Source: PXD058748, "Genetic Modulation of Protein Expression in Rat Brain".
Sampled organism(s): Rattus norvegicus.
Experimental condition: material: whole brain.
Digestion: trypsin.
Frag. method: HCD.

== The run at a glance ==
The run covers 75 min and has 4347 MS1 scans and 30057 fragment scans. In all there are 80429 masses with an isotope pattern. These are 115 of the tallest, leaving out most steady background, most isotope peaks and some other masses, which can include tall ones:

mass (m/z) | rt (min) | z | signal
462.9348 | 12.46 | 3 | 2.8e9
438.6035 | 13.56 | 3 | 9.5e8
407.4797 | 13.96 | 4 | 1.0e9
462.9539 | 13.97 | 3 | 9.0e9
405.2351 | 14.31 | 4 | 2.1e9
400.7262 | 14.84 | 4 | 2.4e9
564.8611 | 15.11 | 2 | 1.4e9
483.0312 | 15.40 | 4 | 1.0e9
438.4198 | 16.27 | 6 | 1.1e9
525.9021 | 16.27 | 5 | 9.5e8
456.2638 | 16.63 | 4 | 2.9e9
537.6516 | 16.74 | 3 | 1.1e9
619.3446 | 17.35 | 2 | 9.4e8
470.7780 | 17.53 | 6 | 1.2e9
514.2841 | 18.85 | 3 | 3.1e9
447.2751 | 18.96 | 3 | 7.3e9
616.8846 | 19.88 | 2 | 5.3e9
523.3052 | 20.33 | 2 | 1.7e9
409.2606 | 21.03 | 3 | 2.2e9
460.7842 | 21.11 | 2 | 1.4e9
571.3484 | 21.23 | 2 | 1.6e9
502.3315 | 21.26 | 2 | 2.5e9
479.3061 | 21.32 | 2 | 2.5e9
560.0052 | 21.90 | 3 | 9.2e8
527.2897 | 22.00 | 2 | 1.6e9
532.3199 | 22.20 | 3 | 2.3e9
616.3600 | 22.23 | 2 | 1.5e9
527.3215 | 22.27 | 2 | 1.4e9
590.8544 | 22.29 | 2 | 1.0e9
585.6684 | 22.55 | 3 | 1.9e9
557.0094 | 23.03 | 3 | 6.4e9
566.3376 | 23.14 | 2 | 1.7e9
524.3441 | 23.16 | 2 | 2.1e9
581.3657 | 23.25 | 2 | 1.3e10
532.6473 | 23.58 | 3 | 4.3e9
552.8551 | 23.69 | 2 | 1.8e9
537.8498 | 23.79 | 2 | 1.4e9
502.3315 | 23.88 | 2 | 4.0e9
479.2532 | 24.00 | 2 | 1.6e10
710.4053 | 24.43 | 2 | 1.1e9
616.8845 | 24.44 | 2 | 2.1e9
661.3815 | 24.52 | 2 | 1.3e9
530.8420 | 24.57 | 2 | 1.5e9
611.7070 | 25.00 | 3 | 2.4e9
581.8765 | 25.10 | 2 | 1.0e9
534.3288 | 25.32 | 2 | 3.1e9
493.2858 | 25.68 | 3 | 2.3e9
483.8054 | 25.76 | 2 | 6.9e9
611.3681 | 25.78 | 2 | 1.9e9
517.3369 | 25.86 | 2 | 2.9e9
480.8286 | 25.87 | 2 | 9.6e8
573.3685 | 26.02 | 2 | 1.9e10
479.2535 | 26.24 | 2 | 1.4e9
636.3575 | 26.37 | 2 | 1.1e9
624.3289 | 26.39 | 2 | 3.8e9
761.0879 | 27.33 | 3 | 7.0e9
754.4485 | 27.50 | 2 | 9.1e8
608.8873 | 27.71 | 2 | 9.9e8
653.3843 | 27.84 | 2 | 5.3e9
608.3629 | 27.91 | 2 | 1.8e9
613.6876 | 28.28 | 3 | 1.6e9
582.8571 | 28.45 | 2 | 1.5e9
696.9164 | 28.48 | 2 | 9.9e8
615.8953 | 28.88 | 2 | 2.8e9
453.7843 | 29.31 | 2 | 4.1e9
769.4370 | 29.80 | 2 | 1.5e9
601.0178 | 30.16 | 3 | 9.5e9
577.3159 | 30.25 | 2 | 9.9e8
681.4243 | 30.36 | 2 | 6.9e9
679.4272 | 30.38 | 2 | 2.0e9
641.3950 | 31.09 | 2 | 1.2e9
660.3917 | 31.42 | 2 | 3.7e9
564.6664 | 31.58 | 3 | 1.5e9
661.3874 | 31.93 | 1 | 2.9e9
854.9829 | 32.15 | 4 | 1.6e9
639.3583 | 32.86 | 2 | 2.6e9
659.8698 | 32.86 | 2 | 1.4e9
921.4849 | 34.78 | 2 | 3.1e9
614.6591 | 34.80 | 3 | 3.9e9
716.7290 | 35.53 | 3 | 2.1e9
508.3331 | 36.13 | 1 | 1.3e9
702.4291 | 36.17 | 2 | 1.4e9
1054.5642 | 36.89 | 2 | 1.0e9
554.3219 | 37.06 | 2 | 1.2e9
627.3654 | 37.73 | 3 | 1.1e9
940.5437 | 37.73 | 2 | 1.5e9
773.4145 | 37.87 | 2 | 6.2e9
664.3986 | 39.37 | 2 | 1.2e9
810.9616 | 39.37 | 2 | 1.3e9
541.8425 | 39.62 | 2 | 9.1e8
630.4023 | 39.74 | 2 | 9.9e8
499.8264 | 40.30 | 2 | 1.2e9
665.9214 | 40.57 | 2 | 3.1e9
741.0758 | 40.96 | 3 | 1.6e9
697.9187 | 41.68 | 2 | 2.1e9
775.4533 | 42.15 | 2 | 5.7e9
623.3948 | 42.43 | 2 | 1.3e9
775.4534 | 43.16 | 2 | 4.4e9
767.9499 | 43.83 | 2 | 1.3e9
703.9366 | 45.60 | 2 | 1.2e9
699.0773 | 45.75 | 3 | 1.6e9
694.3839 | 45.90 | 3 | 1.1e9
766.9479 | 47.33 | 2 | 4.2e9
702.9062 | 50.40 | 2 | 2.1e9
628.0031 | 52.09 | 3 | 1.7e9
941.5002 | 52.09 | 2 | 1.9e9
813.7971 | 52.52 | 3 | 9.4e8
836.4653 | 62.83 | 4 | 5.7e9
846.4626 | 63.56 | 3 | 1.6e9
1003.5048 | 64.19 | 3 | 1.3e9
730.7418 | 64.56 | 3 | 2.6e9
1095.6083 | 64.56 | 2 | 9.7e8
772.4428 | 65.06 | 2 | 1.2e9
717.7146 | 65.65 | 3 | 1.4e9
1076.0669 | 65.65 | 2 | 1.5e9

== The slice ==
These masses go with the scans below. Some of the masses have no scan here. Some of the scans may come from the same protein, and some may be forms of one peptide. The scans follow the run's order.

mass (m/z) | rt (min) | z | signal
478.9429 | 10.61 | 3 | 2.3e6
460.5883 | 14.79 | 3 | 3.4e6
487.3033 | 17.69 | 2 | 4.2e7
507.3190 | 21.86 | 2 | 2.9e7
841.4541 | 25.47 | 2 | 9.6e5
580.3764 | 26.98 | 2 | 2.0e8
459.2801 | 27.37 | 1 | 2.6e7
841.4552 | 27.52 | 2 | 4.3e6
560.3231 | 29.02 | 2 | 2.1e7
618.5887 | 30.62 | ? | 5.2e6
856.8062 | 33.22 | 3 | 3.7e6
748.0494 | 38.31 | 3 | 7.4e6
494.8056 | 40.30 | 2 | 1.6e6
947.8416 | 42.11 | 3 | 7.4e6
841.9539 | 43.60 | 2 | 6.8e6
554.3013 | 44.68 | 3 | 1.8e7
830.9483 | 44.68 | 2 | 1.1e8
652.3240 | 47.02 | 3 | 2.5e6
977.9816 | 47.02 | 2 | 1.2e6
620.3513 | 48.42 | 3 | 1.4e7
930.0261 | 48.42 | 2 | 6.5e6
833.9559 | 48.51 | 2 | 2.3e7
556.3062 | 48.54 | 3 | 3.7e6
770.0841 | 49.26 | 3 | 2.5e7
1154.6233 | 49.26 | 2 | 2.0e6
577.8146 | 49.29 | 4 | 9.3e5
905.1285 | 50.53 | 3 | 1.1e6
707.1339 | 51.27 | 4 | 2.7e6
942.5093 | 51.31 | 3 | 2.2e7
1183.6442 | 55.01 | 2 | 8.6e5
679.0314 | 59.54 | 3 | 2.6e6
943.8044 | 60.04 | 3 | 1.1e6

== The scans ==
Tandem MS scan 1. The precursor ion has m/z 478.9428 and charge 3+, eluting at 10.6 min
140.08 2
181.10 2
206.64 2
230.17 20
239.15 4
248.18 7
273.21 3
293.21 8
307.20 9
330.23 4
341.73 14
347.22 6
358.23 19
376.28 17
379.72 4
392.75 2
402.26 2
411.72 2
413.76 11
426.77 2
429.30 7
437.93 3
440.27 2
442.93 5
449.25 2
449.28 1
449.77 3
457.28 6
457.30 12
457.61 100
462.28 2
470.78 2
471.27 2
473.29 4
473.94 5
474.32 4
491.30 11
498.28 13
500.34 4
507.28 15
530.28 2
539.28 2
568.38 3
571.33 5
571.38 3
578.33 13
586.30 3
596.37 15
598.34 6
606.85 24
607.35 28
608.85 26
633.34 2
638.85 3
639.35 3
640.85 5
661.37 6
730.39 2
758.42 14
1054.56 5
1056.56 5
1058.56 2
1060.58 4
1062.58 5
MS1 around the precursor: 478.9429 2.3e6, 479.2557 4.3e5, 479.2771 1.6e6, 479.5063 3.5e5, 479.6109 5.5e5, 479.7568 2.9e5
What each peak is:
376.28  y1 +K[+229.1629]
491.30  y2 +D
578.33  y3 +S
411.72  y5++ +PM[+15.9949]
358.23  b1 +[+229.1629]-Q
457.30  b2 +V
307.20  b3++ +R
530.28  b7++
473.29  y2-H2O
661.37  y4-CH4SO
758.42  y5-CH4SO
379.72  y5-CH4SO++
440.27  b2-NH3
596.37  b3-NH3
347.22  b4-NH3++
330.23  a1
429.30  a2
457.61  prec-CH4SO+++
230.17  cleaved tag
Peptide call: [+229.1629]-QVRPM[+15.9949]SDK[+229.1629], 99%

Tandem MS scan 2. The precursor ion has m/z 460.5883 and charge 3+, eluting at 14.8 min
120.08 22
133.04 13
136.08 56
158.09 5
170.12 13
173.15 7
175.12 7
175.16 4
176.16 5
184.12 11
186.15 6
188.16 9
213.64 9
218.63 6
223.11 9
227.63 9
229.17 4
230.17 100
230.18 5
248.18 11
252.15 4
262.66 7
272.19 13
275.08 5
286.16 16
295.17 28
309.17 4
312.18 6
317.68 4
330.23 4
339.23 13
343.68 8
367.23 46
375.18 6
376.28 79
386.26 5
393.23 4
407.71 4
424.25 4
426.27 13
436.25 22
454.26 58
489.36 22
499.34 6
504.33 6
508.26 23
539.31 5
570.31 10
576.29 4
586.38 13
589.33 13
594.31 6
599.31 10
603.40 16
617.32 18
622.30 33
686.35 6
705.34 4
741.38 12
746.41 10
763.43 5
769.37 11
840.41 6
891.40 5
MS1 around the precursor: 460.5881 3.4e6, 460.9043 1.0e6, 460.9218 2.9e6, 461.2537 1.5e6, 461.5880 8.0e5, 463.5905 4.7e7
What each peak is:
376.28  y1 +K[+229.1629]
489.36  y2 +L
603.40  y3 +N
763.43  y4 +C[+57.0215]
367.23  b1 +[+229.1629]-H
184.12  b1++
454.26  b2 +S
227.63  b2++
617.32  b3 +Y
309.17  b3++
891.40  b5 +C[+57.0215]N
586.38  y3-NH3
746.41  y4-NH3
436.25  b2-H2O
218.63  b2-H2O++
599.31  b3-H2O
339.23  a1
426.27  a2
589.33  a3
275.08  C[+57.0215]N internal
133.04  imm. C(cam)
136.08  imm. Y
230.17  cleaved tag
Peptide call: [+229.1629]-HSYC[+57.0215]NLK[+229.1629], 99%

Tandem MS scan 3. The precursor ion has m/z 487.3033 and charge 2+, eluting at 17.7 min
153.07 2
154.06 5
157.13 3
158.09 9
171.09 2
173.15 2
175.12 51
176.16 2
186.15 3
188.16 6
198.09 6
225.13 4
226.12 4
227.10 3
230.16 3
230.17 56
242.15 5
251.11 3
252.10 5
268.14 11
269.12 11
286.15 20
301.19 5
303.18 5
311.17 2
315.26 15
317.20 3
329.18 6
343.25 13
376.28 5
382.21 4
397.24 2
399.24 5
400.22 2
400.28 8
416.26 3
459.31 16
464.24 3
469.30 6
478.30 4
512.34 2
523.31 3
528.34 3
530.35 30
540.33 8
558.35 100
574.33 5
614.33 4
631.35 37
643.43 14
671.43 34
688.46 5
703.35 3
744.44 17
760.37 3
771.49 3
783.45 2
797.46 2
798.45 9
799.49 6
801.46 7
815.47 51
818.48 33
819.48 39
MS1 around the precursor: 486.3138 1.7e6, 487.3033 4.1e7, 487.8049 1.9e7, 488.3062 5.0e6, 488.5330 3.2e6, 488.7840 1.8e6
What each peak is:
175.12  y1 +R
303.18  y2 +Q
416.26  y3 +I
574.33  y5 +SA
631.35  y6 +G
343.25  b1 +[+229.1629]-I
400.28  b2 +G
558.35  b4 +SA
671.43  b5 +I
799.49  b6 +Q
158.09  y1-NH3
286.15  y2-NH3
399.24  y3-NH3
614.33  y6-NH3
469.30  b3-H2O
540.33  b4-H2O
315.26  a1
459.31  a3
530.35  a4
643.43  a5
771.49  a6
478.30  prec-H2O++
242.15  IQ internal
329.18  GSAI internal
400.22  SAIQ internal
230.17  cleaved tag
Peptide call: [+229.1629]-IGSAIQR, 90%

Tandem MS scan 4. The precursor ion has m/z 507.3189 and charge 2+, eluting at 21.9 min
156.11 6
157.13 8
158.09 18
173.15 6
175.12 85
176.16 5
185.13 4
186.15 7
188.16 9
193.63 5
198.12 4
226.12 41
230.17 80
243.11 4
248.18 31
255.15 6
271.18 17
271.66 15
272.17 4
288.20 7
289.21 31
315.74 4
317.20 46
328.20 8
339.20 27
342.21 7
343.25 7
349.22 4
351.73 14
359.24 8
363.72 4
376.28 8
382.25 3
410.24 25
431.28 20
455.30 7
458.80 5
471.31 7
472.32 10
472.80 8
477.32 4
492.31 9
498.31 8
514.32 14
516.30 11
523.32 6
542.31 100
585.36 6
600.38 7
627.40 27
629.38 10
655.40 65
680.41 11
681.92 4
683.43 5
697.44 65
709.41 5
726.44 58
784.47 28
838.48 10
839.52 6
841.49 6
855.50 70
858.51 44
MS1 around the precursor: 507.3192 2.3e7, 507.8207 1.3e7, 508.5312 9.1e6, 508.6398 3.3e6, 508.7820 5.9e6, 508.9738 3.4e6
What each peak is:
175.12  y1 +R
288.20  y2 +L
359.24  y3 +A
472.32  y4 +L
600.38  y5 +Q
697.44  y6 +P
349.22  y6++
317.20  b1 +[+229.1629]-S
542.31  b3 +PQ
655.40  b4 +L
726.44  b5 +A
839.52  b6 +L
158.09  y1-NH3
271.18  y2-NH3
342.21  y3-NH3
455.30  y4-NH3
680.41  y6-NH3
709.41  b5-NH3
289.21  a1
514.32  a3
627.40  a4
498.31  prec-H2O++
157.13  LA-CO internal
185.13  LA internal
198.12  PQ-CO internal
226.12  PQ internal
339.20  PQL internal
410.24  PQLA internal
523.32  PQLAL internal
230.17  cleaved tag
Peptide call: [+229.1629]-SPQLALR, 99%

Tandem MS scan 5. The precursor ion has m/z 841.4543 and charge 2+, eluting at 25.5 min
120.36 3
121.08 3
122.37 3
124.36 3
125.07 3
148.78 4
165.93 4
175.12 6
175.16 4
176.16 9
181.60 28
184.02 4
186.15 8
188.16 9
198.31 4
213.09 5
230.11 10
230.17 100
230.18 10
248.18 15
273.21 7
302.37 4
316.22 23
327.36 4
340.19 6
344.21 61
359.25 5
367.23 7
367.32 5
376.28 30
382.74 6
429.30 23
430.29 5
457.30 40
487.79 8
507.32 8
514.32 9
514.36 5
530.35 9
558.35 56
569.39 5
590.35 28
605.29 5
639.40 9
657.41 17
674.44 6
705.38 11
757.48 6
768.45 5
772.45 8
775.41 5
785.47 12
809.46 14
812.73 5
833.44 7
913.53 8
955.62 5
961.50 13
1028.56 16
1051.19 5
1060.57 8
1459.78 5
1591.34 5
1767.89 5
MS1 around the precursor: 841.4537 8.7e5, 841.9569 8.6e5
What each peak is:
376.28  y1 +K[+229.1629]
507.32  y2 +M
344.21  b1 +[+229.1629]-N
457.30  b2 +L
558.35  b3 +T
657.41  b4 +V
785.47  b5 +Q
913.53  b6 +Q
1028.56  b7 +D
359.25  y1-NH3
590.35  y3-CH4SO
705.38  y4-CH4SO
833.44  y5-CH4SO
961.50  y6-CH4SO
1060.57  y7-CH4SO
639.40  b4-H2O
768.45  b5-NH3
316.22  a1
429.30  a2
530.35  a3
757.48  a5
809.46  prec-CH4SO++
230.17  cleaved tag
Peptide call: [+229.1629]-NLTVQQDM[+15.9949]MK[+229.1629], 98%

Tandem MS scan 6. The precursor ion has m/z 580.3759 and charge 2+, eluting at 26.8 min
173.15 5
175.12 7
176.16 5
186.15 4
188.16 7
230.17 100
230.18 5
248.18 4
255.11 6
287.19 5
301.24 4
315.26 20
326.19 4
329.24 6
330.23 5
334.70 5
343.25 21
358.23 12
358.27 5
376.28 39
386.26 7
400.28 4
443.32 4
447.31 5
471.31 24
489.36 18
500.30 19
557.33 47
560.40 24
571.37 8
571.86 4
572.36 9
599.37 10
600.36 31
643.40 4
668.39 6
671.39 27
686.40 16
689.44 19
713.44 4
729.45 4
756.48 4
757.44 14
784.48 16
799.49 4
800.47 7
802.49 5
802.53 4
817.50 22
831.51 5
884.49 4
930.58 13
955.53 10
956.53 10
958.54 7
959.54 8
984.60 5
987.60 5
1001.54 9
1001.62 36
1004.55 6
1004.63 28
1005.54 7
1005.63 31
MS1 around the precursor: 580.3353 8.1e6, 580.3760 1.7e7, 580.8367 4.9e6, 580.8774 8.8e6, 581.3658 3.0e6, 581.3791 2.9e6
What each peak is:
376.28  y1 +K[+229.1629]
447.31  y2 +A
560.40  y3 +L
689.44  y4 +E
831.51  y6 +AA
329.24  b1 +[+229.1629]-V
400.28  b2 +A
471.31  b3 +A
600.36  b4 +E
713.44  b5 +L
784.48  b6 +A
358.27  y1-H2O
301.24  a1
443.32  a3
572.36  a4
756.48  a6
571.37  prec-H2O++
571.86  prec-NH3++
230.17  cleaved tag
Peptide call: [+229.1629]-VAAELAK[+229.1629], 25%; alternatively [+229.1629]-VAALEAK[+229.1629], 15%

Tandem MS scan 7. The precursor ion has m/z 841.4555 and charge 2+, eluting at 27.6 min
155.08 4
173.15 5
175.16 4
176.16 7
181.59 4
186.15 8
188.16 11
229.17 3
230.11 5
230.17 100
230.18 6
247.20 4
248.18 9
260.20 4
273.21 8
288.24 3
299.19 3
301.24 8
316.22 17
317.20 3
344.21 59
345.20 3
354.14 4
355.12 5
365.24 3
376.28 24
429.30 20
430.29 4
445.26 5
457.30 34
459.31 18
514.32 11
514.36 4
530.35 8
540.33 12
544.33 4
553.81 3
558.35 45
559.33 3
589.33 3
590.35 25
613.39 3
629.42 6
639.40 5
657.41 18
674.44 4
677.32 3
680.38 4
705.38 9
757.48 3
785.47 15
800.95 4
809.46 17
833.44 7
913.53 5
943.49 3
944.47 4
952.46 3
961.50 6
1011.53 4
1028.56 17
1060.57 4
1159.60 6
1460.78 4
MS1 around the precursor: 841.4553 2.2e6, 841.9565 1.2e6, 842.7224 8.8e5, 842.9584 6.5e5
Same precursor as scan 5, but 2 min later. A modification may sit on another residue here, which would move the fragments between the two sites. Recurring here: that scan's b1, b2, b3, b4, b5, b6, b7 and y1.
What each peak is:
376.28  y1 +K[+229.1629]
344.21  b1 +[+229.1629]-N
457.30  b2 +L
558.35  b3 +T
657.41  b4 +V
785.47  b5 +Q
913.53  b6 +Q
1028.56  b7 +D
1159.60  b8 +M
459.31  y2-CH4SO
590.35  y3-CH4SO
705.38  y4-CH4SO
833.44  y5-CH4SO
961.50  y6-CH4SO
1060.57  y7-CH4SO
540.33  b3-H2O
639.40  b4-H2O
1011.53  b7-NH3
316.22  a1
429.30  a2
530.35  a3
629.42  a4
757.48  a5
809.46  prec-CH4SO++
230.17  cleaved tag
Peptide call: [+229.1629]-NLTVQQDMM[+15.9949]K[+229.1629], 90%; alternatively [+229.1629]-NLTVQQDM[+15.9949]MK[+229.1629], 10%

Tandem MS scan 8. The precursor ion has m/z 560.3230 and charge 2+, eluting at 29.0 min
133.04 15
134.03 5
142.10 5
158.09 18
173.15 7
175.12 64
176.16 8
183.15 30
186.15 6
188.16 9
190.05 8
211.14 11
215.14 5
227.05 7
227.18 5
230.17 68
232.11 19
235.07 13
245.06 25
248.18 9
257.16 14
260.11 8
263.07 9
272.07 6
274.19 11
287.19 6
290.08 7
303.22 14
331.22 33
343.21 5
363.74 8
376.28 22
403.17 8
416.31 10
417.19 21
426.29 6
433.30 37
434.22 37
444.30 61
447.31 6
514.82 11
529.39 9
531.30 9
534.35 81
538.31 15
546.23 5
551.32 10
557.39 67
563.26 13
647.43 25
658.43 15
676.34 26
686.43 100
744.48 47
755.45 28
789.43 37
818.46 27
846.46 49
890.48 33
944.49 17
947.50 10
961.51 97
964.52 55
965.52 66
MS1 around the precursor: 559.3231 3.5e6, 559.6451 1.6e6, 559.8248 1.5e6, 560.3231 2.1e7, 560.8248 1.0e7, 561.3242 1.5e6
What each peak is:
175.12  y1 +R
274.19  y2 +V
434.22  y3 +C[+57.0215]
563.26  y4 +E
676.34  y5 +L
789.43  y6 +L
331.22  b1 +[+229.1629]-T
444.30  b2 +L
557.39  b3 +L
686.43  b4 +E
846.46  b5 +C[+57.0215]
158.09  y1-NH3
257.16  y2-NH3
417.19  y3-NH3
546.23  y4-NH3
426.29  b2-H2O
303.22  a1
416.31  a2
529.39  a3
658.43  a4
818.46  a5
551.32  prec-H2O++
403.17  LEC[+57.0215] internal
133.04  imm. C(cam)
230.17  cleaved tag
Peptide call: [+229.1629]-TLLEC[+57.0215]VR, 99%

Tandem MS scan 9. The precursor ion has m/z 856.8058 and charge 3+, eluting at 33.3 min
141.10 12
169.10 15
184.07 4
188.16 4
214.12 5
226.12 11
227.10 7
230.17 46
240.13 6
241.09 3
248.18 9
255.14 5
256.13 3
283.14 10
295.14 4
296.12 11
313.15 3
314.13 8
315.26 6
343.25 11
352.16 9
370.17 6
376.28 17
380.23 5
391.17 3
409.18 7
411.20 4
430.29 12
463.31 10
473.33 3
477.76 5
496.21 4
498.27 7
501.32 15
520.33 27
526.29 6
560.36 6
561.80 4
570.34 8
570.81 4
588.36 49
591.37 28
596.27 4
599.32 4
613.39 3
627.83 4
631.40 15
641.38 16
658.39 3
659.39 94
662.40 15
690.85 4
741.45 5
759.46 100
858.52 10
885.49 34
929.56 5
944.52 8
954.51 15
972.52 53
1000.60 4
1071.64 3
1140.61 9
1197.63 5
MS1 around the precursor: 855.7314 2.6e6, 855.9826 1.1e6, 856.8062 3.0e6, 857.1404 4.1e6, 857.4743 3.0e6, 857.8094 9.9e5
What each peak is:
376.28  y1 +K[+229.1629]
463.31  y2 +S
520.33  y3 +G
591.37  y4 +A
662.40  y5 +A
759.46  y6 +P
380.23  y6++
858.52  y7 +V
929.56  y8 +A
1000.60  y9 +A
1071.64  y10 +A
343.25  b1 +[+229.1629]-L
430.29  b2 +S
501.32  b3 +A
588.36  b4 +S
659.39  b5 +A
885.49  b7 +PE
972.52  b8 +S
1140.61  b10 +PA
1197.63  b11 +G
741.45  y6-H2O
570.34  b4-H2O
641.38  b5-H2O
954.51  b8-H2O
315.26  a1
473.33  a3
560.36  a4
631.40  a5
944.52  a8
141.10  AP-CO internal
169.10  AP internal
214.12  AAA internal
226.12  PAG internal
227.10  PE internal
240.13  PAA internal
256.13  SAP internal
283.14  PAGG internal
296.12  PES-H2O internal
313.15  SPAG internal
314.13  PES internal
370.17  PAGGS internal
230.17  cleaved tag
Peptide call: [+229.1629]-LSASAPESPAGGSGVAAAVPAAGSK[+229.1629], 99%

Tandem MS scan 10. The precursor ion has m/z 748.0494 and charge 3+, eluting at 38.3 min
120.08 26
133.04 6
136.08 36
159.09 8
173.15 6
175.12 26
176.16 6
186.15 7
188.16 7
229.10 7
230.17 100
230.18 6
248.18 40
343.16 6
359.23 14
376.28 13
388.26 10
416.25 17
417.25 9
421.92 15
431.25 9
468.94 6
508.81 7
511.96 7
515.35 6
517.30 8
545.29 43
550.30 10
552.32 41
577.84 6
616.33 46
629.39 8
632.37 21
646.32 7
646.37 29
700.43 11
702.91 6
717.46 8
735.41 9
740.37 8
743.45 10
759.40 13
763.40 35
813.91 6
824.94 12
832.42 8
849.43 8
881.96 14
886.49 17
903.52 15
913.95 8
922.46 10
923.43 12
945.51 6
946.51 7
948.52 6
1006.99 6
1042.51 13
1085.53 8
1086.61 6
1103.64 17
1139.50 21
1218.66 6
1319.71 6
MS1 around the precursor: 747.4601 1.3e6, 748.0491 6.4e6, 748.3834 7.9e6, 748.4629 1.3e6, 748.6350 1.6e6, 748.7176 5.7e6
What each peak is:
175.12  y1 +R
717.46  y4 +ANK[+229.1629]
359.23  y4++
903.52  y6 +GE
508.81  y7++ +L
1103.64  y8 +S
552.32  y8++
1218.66  y9 +D
1319.71  y10 +T
740.37  y11++ +C[+57.0215]
813.91  y12++ +F
849.43  y13++ +A
913.95  y14++ +E
416.25  b1 +[+229.1629]-W
545.29  b2 +E
616.33  b3 +A
763.40  b4 +F
923.43  b5 +C[+57.0215]
1139.50  b7 +TD
515.35  y2-NH3
629.39  y3-NH3
700.43  y4-NH3
886.49  y6-NH3
1086.61  y8-NH3
388.26  a1
517.30  a2
735.41  a4
120.08  imm. F
133.04  imm. C(cam)
159.09  imm. W
230.17  cleaved tag
Peptide call: [+229.1629]-WEAFC[+57.0215]TDSLGEANK[+229.1629]R, 99%

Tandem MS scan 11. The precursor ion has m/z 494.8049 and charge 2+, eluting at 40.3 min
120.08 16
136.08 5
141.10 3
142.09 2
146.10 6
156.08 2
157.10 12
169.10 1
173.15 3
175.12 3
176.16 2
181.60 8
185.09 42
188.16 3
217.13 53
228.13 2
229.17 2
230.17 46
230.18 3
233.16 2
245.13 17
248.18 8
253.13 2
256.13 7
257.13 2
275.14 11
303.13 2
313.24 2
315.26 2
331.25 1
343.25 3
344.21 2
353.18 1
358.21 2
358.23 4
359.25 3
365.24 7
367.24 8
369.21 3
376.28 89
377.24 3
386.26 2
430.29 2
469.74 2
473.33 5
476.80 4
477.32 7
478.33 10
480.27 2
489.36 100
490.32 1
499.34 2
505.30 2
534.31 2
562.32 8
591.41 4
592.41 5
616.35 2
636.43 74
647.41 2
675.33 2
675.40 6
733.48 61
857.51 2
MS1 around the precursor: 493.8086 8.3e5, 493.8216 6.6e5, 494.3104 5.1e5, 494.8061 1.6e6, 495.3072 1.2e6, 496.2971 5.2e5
What each peak is:
376.28  y1 +K[+229.1629]
489.36  y2 +L
636.43  y3 +F
733.48  y4 +P
367.24  y4++
185.09  b2 +[+42.0106]-AA
256.13  b3 +A
353.18  b4 +P
359.25  y1-NH3
157.10  a2
228.13  a3
141.10  AP-CO internal
169.10  AP internal
217.13  PF-CO internal
245.13  PF internal
358.21  PFL internal
120.08  imm. F
230.17  cleaved tag
Peptide call: [+42.0106]-AAAPFLK[+229.1629], 98%

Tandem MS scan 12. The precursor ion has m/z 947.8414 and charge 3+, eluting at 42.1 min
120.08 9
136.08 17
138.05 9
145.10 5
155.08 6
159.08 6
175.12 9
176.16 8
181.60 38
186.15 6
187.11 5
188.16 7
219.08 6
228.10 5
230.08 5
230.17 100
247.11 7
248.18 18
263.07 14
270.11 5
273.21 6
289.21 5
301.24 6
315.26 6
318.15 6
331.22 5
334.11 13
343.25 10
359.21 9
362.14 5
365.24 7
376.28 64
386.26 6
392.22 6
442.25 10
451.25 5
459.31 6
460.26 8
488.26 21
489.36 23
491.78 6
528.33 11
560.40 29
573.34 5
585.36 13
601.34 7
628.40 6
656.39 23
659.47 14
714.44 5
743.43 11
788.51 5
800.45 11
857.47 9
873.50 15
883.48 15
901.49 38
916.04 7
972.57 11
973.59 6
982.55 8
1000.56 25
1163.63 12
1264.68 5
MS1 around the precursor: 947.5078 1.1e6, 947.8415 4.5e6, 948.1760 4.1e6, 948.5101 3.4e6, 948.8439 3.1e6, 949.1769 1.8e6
What each peak is:
376.28  y1 +K[+229.1629]
489.36  y2 +I
560.40  y3 +A
659.47  y4 +V
788.51  y5 +E
973.59  y7 +GQ
573.34  y9++ +AT
343.25  b1 +[+229.1629]-I
528.33  b3 +GQ
585.36  b4 +G
656.39  b5 +A
743.43  b6 +S
800.45  b7 +G
901.49  b8 +T
1000.56  b9 +V
1163.63  b10 +Y
1264.68  b11 +T
883.48  b8-H2O
982.55  b9-H2O
315.26  a1
628.40  a5
873.50  a8
972.57  a9
159.08  AS internal
219.08  AM[+15.9949] internal
263.07  M[+15.9949]D internal
334.11  AM[+15.9949]D internal
362.14  M[+15.9949]DV internal
136.08  imm. Y
230.17  cleaved tag
Peptide call: [+229.1629]-IGQGASGTVYTAM[+15.9949]DVATGQEVAIK[+229.1629], 99%

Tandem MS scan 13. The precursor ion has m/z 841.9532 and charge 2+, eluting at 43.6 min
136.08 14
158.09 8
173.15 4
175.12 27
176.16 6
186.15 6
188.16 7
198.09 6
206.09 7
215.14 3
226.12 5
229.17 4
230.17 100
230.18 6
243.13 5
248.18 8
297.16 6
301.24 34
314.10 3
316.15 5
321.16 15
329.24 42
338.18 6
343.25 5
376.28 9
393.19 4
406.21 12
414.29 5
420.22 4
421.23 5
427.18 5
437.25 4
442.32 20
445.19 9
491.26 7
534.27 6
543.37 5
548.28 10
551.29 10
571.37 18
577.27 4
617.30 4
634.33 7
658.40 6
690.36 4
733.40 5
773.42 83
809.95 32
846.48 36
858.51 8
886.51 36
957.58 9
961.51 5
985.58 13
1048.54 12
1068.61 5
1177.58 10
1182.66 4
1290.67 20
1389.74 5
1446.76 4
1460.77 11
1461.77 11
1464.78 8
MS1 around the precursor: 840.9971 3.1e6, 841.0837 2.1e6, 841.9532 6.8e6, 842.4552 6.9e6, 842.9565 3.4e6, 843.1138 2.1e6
What each peak is:
175.12  y1 +R
338.18  y2 +Y
437.25  y3 +V
551.29  y4 +N
329.24  b1 +[+229.1629]-V
442.32  b2 +L
571.37  b3 +E
658.40  b4 +S
773.42  b5 +D
886.51  b6 +L
985.58  b7 +V
158.09  y1-NH3
321.16  y2-NH3
420.22  y3-NH3
534.27  y4-NH3
634.33  y5-CH4SO
733.40  y6-CH4SO
846.48  y7-CH4SO
961.51  y8-CH4SO
1048.54  y9-CH4SO
1177.58  y10-CH4SO
1290.67  y11-CH4SO
1068.61  b8-CH4SO
1182.66  b9-CH4SO
301.24  a1
543.37  a3
858.51  a6
957.58  a7
809.95  prec-CH4SO++
215.14  LE-CO internal
243.13  LE internal
316.15  SDL internal
445.19  LESD internal
136.08  imm. Y
230.17  cleaved tag
Peptide call: [+229.1629]-VLESDLVM[+15.9949]NVYR, 99%

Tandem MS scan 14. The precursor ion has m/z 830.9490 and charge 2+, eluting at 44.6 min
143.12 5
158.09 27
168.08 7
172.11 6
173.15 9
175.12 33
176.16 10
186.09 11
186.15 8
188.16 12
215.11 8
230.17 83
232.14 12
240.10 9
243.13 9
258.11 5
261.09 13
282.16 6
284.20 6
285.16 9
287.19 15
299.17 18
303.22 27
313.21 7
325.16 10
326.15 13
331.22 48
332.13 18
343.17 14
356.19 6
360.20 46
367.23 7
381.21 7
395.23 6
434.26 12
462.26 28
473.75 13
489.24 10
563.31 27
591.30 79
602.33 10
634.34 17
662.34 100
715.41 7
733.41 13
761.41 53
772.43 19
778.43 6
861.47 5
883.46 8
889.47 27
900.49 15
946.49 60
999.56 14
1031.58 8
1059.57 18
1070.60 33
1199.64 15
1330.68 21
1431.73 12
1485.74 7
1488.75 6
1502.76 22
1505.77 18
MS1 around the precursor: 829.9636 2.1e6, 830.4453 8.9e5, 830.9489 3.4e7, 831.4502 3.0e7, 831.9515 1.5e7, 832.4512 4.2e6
What each peak is:
175.12  y1 +R
232.14  y2 +G
360.20  y3 +Q
489.24  y4 +E
602.33  y5 +L
715.41  y6 +L
772.43  y7 +G
900.49  y8 +Q
999.56  y9 +V
1070.60  y10 +A
1199.64  y11 +E
1330.68  y12 +M
331.22  b1 +[+229.1629]-T
462.26  b2 +M
591.30  b3 +E
662.34  b4 +A
761.41  b5 +V
889.47  b6 +Q
946.49  b7 +G
1059.57  b8 +L
158.09  y1-NH3
215.11  y2-NH3
343.17  y3-NH3
883.46  y8-NH3
303.22  a1
434.26  a2
563.31  a3
634.34  a4
733.41  a5
861.47  a6
1031.58  a8
186.09  QG internal
240.10  EQ-H2O internal
243.13  LE internal
258.11  EQ internal
261.09  ME internal
284.20  GLL internal
285.16  VQG internal
299.17  AVQ internal
332.13  MEA internal
356.19  AVQG internal
230.17  cleaved tag
Peptide call: [+229.1629]-TMEAVQGLLEQGR, 99%

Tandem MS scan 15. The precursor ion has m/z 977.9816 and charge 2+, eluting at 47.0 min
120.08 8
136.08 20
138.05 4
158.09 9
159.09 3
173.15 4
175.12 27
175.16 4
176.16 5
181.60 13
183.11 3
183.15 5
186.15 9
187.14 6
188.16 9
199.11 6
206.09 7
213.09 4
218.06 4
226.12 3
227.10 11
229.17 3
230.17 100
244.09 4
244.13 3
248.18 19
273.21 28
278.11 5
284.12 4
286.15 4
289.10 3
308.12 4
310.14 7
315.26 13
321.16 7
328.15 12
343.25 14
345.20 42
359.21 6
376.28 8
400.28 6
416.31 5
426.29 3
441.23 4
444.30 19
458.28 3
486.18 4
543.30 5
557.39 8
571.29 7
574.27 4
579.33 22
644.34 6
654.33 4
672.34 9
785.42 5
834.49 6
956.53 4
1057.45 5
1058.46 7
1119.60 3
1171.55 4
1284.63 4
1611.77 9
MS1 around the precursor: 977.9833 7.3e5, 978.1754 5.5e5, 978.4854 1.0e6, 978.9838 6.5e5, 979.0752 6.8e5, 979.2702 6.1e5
What each peak is:
175.12  y1 +R
1057.45  y9
345.20  b1 +[+229.1629]-D
571.29  b3 +PE
672.34  b4 +T
785.42  b5 +L
158.09  y1-NH3
286.15  y2-NH3
654.33  b4-H2O
543.30  a3
644.34  a4
308.12  GYS internal
310.14  PET-H2O internal
328.15  PET internal
441.23  PETL internal
136.08  imm. Y
230.17  cleaved tag
Peptide call: [+229.1629]-DPETLLGYSMVGC[+57.0215]QR, 90%

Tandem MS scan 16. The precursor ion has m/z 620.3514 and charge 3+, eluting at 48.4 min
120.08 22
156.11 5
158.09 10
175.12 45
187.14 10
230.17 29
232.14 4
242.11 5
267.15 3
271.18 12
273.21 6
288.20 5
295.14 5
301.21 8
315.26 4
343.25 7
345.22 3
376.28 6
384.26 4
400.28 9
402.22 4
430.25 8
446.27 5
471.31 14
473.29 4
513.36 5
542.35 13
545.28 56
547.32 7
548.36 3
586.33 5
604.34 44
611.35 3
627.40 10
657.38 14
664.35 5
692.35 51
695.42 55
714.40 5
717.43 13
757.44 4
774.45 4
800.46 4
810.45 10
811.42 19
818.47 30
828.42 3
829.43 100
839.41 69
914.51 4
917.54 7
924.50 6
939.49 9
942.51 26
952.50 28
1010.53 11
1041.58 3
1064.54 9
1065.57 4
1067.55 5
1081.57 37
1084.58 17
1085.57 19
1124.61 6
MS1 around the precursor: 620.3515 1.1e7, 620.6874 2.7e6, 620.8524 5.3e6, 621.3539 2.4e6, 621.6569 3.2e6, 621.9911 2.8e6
What each peak is:
175.12  y1 +R
232.14  y2 +G
345.22  y3 +I
446.27  y4 +T
547.32  y5 +T
604.34  y6 +G
717.43  y7 +L
818.47  y8 +T
917.54  y9 +V
343.25  b1 +[+229.1629]-I
400.28  b2 +G
471.31  b3 +A
542.35  b4 +A
657.38  b5 +D
714.40  b6 +G
829.43  b7 +D
942.51  b8 +L
1041.58  b9 +V
158.09  y1-NH3
586.33  y6-H2O
800.46  y8-H2O
811.42  b7-H2O
924.50  b8-H2O
1124.61  b10-H2O
315.26  a1
914.51  a8
230.17  cleaved tag
Peptide call: [+229.1629]-IGAADGDLVTLGTTIGR, 99%

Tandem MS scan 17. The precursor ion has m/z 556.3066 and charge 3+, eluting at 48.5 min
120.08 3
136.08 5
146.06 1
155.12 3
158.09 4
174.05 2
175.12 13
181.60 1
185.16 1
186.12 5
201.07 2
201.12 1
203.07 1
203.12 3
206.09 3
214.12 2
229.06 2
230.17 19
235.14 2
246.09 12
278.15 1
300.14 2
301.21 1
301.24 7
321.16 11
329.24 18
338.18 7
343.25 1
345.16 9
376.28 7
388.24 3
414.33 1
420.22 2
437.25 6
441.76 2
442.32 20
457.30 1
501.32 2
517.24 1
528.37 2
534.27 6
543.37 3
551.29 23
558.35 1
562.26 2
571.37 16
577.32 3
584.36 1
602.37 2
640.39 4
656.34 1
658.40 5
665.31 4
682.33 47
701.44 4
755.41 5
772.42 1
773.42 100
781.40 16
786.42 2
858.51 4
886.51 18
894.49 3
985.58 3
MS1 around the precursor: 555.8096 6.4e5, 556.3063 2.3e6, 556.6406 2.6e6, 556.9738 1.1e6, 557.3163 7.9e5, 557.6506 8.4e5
Against scan 13, the neutral mass is about 15.99 Da lighter. Recurring here: scan 13's b4, b5, b6, b7, y1, y2, y3 and y4.
What each peak is:
175.12  y1 +R
338.18  y2 +Y
437.25  y3 +V
551.29  y4 +N
682.33  y5 +M
781.40  y6 +V
894.49  y7 +L
329.24  b1 +[+229.1629]-V
442.32  b2 +L
571.37  b3 +E
658.40  b4 +S
773.42  b5 +D
886.51  b6 +L
985.58  b7 +V
158.09  y1-NH3
321.16  y2-NH3
420.22  y3-NH3
534.27  y4-NH3
665.31  y5-NH3
640.39  b4-H2O
755.41  b5-H2O
301.24  a1
414.33  a2
543.37  a3
858.51  a6
186.12  NV-CO internal
203.07  SD internal
214.12  NV internal
246.09  MN internal
345.16  VMN internal
136.08  imm. Y
230.17  cleaved tag
Peptide call: [+229.1629]-VLESDLVMNVYR, 99%

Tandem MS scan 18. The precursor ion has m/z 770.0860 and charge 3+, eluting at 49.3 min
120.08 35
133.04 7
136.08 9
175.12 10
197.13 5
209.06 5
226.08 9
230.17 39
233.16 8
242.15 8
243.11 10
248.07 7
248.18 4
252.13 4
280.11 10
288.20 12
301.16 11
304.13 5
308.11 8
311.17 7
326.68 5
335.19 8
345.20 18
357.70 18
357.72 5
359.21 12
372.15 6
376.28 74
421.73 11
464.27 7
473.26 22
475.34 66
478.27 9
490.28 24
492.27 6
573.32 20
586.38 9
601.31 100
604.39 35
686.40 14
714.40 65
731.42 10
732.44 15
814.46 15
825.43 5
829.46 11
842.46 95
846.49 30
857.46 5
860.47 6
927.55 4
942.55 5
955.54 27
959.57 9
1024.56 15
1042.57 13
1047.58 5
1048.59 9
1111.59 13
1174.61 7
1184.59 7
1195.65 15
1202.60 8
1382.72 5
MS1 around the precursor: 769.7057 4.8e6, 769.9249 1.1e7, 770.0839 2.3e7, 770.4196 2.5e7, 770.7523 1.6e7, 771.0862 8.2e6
What each peak is:
376.28  y1 +K[+229.1629]
475.34  y2 +V
604.39  y3 +E
732.44  y4 +Q
846.49  y5 +N
959.57  y6 +I
359.21  b1 +[+229.1629]-E
473.26  b2 +N
601.31  b3 +Q
714.40  b4 +L
842.46  b5 +Q
955.54  b6 +L
1042.57  b7 +S
1202.60  b8 +C[+57.0215]
586.38  y3-H2O
357.72  y4-H2O++
829.46  y5-NH3
942.55  y6-NH3
825.43  b5-NH3
1024.56  b7-H2O
1184.59  b8-H2O
573.32  a3
686.40  a4
814.46  a5
927.55  a6
1174.61  a8
242.15  QL internal
243.11  NQ internal
248.07  SC[+57.0215] internal
280.11  C[+57.0215]F-CO internal
308.11  C[+57.0215]F internal
372.15  NQE internal
120.08  imm. F
133.04  imm. C(cam)
230.17  cleaved tag
Peptide call: [+229.1629]-ENQLQLSC[+57.0215]FINQEVK[+229.1629], 99%

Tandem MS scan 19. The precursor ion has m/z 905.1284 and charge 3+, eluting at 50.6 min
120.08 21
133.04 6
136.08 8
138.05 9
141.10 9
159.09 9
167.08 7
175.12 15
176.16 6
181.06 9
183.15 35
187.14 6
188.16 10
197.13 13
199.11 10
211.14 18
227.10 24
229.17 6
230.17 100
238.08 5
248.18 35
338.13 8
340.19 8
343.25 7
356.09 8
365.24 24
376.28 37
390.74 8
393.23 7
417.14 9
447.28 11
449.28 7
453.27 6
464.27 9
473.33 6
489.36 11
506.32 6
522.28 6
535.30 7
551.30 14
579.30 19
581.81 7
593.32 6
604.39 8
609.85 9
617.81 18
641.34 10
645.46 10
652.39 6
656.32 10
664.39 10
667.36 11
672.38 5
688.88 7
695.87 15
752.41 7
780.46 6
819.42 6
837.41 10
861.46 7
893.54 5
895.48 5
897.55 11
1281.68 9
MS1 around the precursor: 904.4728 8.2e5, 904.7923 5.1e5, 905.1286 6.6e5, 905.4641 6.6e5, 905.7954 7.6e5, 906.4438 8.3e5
What each peak is:
376.28  y1 +K[+229.1629]
652.39  y3 +FE
780.46  y4 +Q
893.54  y5 +I
464.27  b2 +[+229.1629]-FS
579.30  b3 +D
617.81  b8++
837.41  b12++
819.42  b5-NH3
551.30  a3
120.08  imm. F
159.09  imm. W
230.17  cleaved tag
Peptide call: [+229.1629]-FSDTRPWDPLNDM[+15.9949]IQFEK[+229.1629], 90%

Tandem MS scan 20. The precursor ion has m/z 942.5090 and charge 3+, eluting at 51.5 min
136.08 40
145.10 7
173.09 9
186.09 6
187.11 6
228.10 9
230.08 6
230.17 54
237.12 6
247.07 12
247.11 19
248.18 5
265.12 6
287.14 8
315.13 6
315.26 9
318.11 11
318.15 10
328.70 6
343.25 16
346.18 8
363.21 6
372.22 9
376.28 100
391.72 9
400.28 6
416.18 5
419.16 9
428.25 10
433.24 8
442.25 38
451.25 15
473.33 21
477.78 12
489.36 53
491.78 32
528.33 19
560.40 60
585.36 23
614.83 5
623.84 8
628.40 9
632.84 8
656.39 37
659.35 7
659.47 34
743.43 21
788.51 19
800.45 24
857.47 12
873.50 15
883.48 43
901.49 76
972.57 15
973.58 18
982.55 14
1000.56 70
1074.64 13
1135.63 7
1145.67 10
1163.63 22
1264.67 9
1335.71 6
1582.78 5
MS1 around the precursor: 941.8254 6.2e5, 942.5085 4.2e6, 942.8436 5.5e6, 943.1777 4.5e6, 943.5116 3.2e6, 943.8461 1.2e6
Compared with scan 12, this peptide measures about 16.00 Da lighter. The peaks in common include that scan's b10, b11, y1, y2, y3, y4, y5 and y7.
What each peak is:
376.28  y1 +K[+229.1629]
489.36  y2 +I
560.40  y3 +A
659.47  y4 +V
788.51  y5 +E
973.58  y7 +GQ
1074.64  y8 +T
1145.67  y9 +A
343.25  b1 +[+229.1629]-I
400.28  b2 +G
528.33  b3 +Q
585.36  b4 +G
656.39  b5 +A
743.43  b6 +S
800.45  b7 +G
901.49  b8 +T
1000.56  b9 +V
1163.63  b10 +Y
1264.67  b11 +T
1335.71  b12 +A
883.48  b8-H2O
982.55  b9-H2O
315.26  a1
628.40  a5
873.50  a8
972.57  a9
1135.63  a10
145.10  TA-CO internal
173.09  TA internal
186.09  GQ internal
237.12  YT-CO internal
247.07  MD internal
247.11  YT-H2O internal
265.12  YT internal
287.14  TGQ internal
315.13  GQE internal
318.11  AMD internal
416.18  TGQE internal
419.16  TAMD internal
136.08  imm. Y
230.17  cleaved tag
Peptide call: [+229.1629]-IGQGASGTVYTAMDVATGQEVAIK[+229.1629], 99%

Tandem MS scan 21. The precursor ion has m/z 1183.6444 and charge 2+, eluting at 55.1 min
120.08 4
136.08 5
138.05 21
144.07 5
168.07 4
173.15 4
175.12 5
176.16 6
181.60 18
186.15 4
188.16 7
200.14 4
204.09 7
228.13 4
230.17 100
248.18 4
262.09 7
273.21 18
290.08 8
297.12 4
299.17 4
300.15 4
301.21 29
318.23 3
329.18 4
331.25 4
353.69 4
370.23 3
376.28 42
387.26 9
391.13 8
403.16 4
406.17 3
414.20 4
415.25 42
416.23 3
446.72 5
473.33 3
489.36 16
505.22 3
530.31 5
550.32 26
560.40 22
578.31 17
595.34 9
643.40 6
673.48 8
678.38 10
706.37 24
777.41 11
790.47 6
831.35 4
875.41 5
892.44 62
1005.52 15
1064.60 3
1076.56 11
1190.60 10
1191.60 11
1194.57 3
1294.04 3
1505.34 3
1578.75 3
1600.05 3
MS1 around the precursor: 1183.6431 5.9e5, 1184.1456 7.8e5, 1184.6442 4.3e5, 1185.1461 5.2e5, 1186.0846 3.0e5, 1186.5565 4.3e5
What each peak is:
376.28  y1 +K[+229.1629]
489.36  y2 +I
560.40  y3 +A
673.48  y4 +I
301.21  b1 +[+229.1629]-A
415.25  b2 +N
578.31  b3 +Y
706.37  b4 +Q
777.41  b5 +A
892.44  b6 +D
1005.52  b7 +L
1076.56  b8 +A
1190.60  b9 +N
875.41  b6-NH3
273.21  a1
387.26  a2
550.32  a3
678.38  a4
200.14  NI-CO internal
228.13  NI internal
262.09  TC[+57.0215] internal
290.08  C[+57.0215]E internal
299.17  LAN internal
300.15  ADL internal
329.18  NIT internal
391.13  TC[+57.0215]E internal
403.16  C[+57.0215]EI internal
406.17  NYQ internal
414.20  DLAN internal
136.08  imm. Y
230.17  cleaved tag
1191.60  b9 M+1
Peptide call: [+229.1629]-ANYQADLANITC[+57.0215]EIAIK[+229.1629], 99%

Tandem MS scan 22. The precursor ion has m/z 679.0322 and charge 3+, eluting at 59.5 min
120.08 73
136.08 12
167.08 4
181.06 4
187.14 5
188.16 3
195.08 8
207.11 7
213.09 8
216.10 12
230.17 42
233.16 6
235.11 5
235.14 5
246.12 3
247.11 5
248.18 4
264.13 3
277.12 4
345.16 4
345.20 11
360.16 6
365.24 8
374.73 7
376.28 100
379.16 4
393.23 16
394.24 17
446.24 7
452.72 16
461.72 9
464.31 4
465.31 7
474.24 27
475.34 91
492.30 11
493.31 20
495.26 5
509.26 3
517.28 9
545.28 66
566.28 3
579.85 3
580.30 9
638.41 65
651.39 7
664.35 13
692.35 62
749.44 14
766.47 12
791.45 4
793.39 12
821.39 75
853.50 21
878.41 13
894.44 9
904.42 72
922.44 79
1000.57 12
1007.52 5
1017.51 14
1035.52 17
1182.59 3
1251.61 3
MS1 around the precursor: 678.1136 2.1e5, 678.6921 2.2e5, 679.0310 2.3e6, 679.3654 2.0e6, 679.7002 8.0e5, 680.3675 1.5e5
What each peak is:
376.28  y1 +K[+229.1629]
475.34  y2 +V
638.41  y3 +Y
766.47  y4 +Q
853.50  y5 +S
1000.57  y6 +F
345.20  b1 +[+229.1629]-D
474.24  b2 +E
545.28  b3 +A
692.35  b4 +F
821.39  b5 +E
922.44  b6 +T
1035.52  b7 +I
1182.59  b8 +F
749.44  y4-NH3
904.42  b6-H2O
1017.51  b7-H2O
1251.61  b9-H2O
446.24  a2
517.28  a3
664.35  a4
793.39  a5
894.44  a6
1007.52  a7
207.11  FS-CO internal
216.10  SQ internal
235.11  FS internal
277.12  FE internal
379.16  SQY internal
120.08  imm. F
136.08  imm. Y
230.17  cleaved tag
Peptide call: [+229.1629]-DEAFETIFSQYVK[+229.1629], 99%

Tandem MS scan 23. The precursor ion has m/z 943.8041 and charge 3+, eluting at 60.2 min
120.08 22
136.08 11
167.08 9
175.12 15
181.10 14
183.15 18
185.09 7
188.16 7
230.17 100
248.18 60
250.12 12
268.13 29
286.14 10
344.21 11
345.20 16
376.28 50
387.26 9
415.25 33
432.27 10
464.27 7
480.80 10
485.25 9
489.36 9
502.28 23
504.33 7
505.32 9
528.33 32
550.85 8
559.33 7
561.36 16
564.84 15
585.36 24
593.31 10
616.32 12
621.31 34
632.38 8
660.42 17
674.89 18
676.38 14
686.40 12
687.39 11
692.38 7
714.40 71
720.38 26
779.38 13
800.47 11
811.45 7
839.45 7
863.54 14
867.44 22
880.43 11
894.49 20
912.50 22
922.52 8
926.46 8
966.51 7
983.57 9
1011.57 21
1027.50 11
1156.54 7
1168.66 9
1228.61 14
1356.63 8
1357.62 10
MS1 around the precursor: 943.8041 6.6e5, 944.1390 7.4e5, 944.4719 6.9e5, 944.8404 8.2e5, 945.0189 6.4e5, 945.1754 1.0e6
What each peak is:
175.12  y1 +R
344.21  b1 +[+229.1629]-N
415.25  b2 +A
528.33  b3 +I
585.36  b4 +G
714.40  b5 +E
811.45  b6 +P
912.50  b7 +T
1011.57  b8 +V
502.28  y4-CH4SO
616.32  y5-CH4SO
779.38  y6-CH4SO
880.43  y7-CH4SO
1027.50  y8-CH4SO
1156.54  y9-CH4SO
1356.63  y11-CH4SO
894.49  b7-H2O
387.26  a2
686.40  a5
983.57  a8
268.13  PST-H2O internal
286.14  PST internal
120.08  imm. F
136.08  imm. Y
230.17  cleaved tag
1357.62  y11-CH4SO M+1
Peptide call: [+229.1629]-NAIGEPTVPSTLAEEFTYNPFM[+15.9949]R, 90%

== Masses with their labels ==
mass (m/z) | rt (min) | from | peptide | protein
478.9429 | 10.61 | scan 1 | [+229.1629]-QVRPM[+15.9949]SDK[+229.1629] | Kif21a
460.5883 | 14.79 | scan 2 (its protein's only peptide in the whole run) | [+229.1629]-HSYC[+57.0215]NLK[+229.1629] | Marveld1 (rests on one peptide)
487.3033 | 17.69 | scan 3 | [+229.1629]-IGSAIQR | Crbn
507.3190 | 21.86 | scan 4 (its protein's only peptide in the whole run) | [+229.1629]-SPQLALR | Ubxn6 (rests on one peptide)
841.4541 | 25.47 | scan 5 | [+229.1629]-NLTVQQDM[+15.9949]MK[+229.1629] | Hagh
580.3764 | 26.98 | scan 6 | [+229.1629]-VAAELAK[+229.1629] (only a guess) | -
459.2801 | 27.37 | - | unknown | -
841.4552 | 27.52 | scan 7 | [+229.1629]-NLTVQQDMM[+15.9949]K[+229.1629] (site uncertain) | Hagh
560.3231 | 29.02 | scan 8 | [+229.1629]-TLLEC[+57.0215]VR | Vps51
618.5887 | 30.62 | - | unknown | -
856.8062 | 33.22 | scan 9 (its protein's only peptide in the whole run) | [+229.1629]-LSASAPESPAGGSGVAAAVPAAGSK[+229.1629] | Lemd3 (rests on one peptide)
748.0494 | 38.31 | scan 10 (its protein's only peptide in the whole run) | [+229.1629]-WEAFC[+57.0215]TDSLGEANK[+229.1629]R | Ppp6r3 (rests on one peptide)
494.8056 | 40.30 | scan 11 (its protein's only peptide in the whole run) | [+42.0106]-AAAPFLK[+229.1629] | Man2c1 (rests on one peptide)
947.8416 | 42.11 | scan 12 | [+229.1629]-IGQGASGTVYTAM[+15.9949]DVATGQEVAIK[+229.1629] | Pak1
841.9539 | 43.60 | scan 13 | [+229.1629]-VLESDLVM[+15.9949]NVYR | Fasn
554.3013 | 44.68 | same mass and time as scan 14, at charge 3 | [+229.1629]-TMEAVQGLLEQGR | Fasn
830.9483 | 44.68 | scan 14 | [+229.1629]-TMEAVQGLLEQGR | Fasn
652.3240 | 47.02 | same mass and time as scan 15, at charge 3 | [+229.1629]-DPETLLGYSMVGC[+57.0215]QR | Fasn
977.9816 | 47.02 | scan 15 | [+229.1629]-DPETLLGYSMVGC[+57.0215]QR | Fasn
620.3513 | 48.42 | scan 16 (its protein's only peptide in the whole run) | [+229.1629]-IGAADGDLVTLGTTIGR | Tenm2 (rests on one peptide)
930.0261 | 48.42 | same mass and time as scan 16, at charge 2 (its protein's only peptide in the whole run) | [+229.1629]-IGAADGDLVTLGTTIGR | Tenm2 (rests on one peptide)
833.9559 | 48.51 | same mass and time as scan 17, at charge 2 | [+229.1629]-VLESDLVMNVYR | Fasn
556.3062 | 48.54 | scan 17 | [+229.1629]-VLESDLVMNVYR | Fasn
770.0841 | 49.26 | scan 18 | [+229.1629]-ENQLQLSC[+57.0215]FINQEVK[+229.1629] | Usp14
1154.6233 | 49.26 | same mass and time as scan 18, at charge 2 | [+229.1629]-ENQLQLSC[+57.0215]FINQEVK[+229.1629] | Usp14
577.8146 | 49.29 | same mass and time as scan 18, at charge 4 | [+229.1629]-ENQLQLSC[+57.0215]FINQEVK[+229.1629] | Usp14
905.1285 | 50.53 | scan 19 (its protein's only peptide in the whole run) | [+229.1629]-FSDTRPWDPLNDM[+15.9949]IQFEK[+229.1629] | Osbpl8 (rests on one peptide)
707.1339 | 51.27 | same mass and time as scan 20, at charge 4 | [+229.1629]-IGQGASGTVYTAMDVATGQEVAIK[+229.1629] | Pak1
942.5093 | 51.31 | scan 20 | [+229.1629]-IGQGASGTVYTAMDVATGQEVAIK[+229.1629] | Pak1
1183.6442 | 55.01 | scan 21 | [+229.1629]-ANYQADLANITC[+57.0215]EIAIK[+229.1629] | Kif21a
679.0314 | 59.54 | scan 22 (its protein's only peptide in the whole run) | [+229.1629]-DEAFETIFSQYVK[+229.1629] | Gramd4 (rests on one peptide)
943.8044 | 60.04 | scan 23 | [+229.1629]-NAIGEPTVPSTLAEEFTYNPFM[+15.9949]R | Hagh

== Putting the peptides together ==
- Scans 1 and 21: 2 peptides of Kinesin-like protein KIF21A (Kif21a, D3ZCG2). These scans cover residues 643-659 and 838-845 of its 1672 residues.
- Scans 5, 7 and 23: 2 peptides of Hydroxyacylglutathione hydrolase, mitochondrial (Hagh, O35952). These scans cover residues 42-51 and 253-275 of its 309 residues.
- Scans 13, 14, 15 and 17: 3 peptides of Fatty acid synthase (Fasn, P12785). These scans cover residues 123-137, 430-442 and 1489-1500 of its 2505 residues.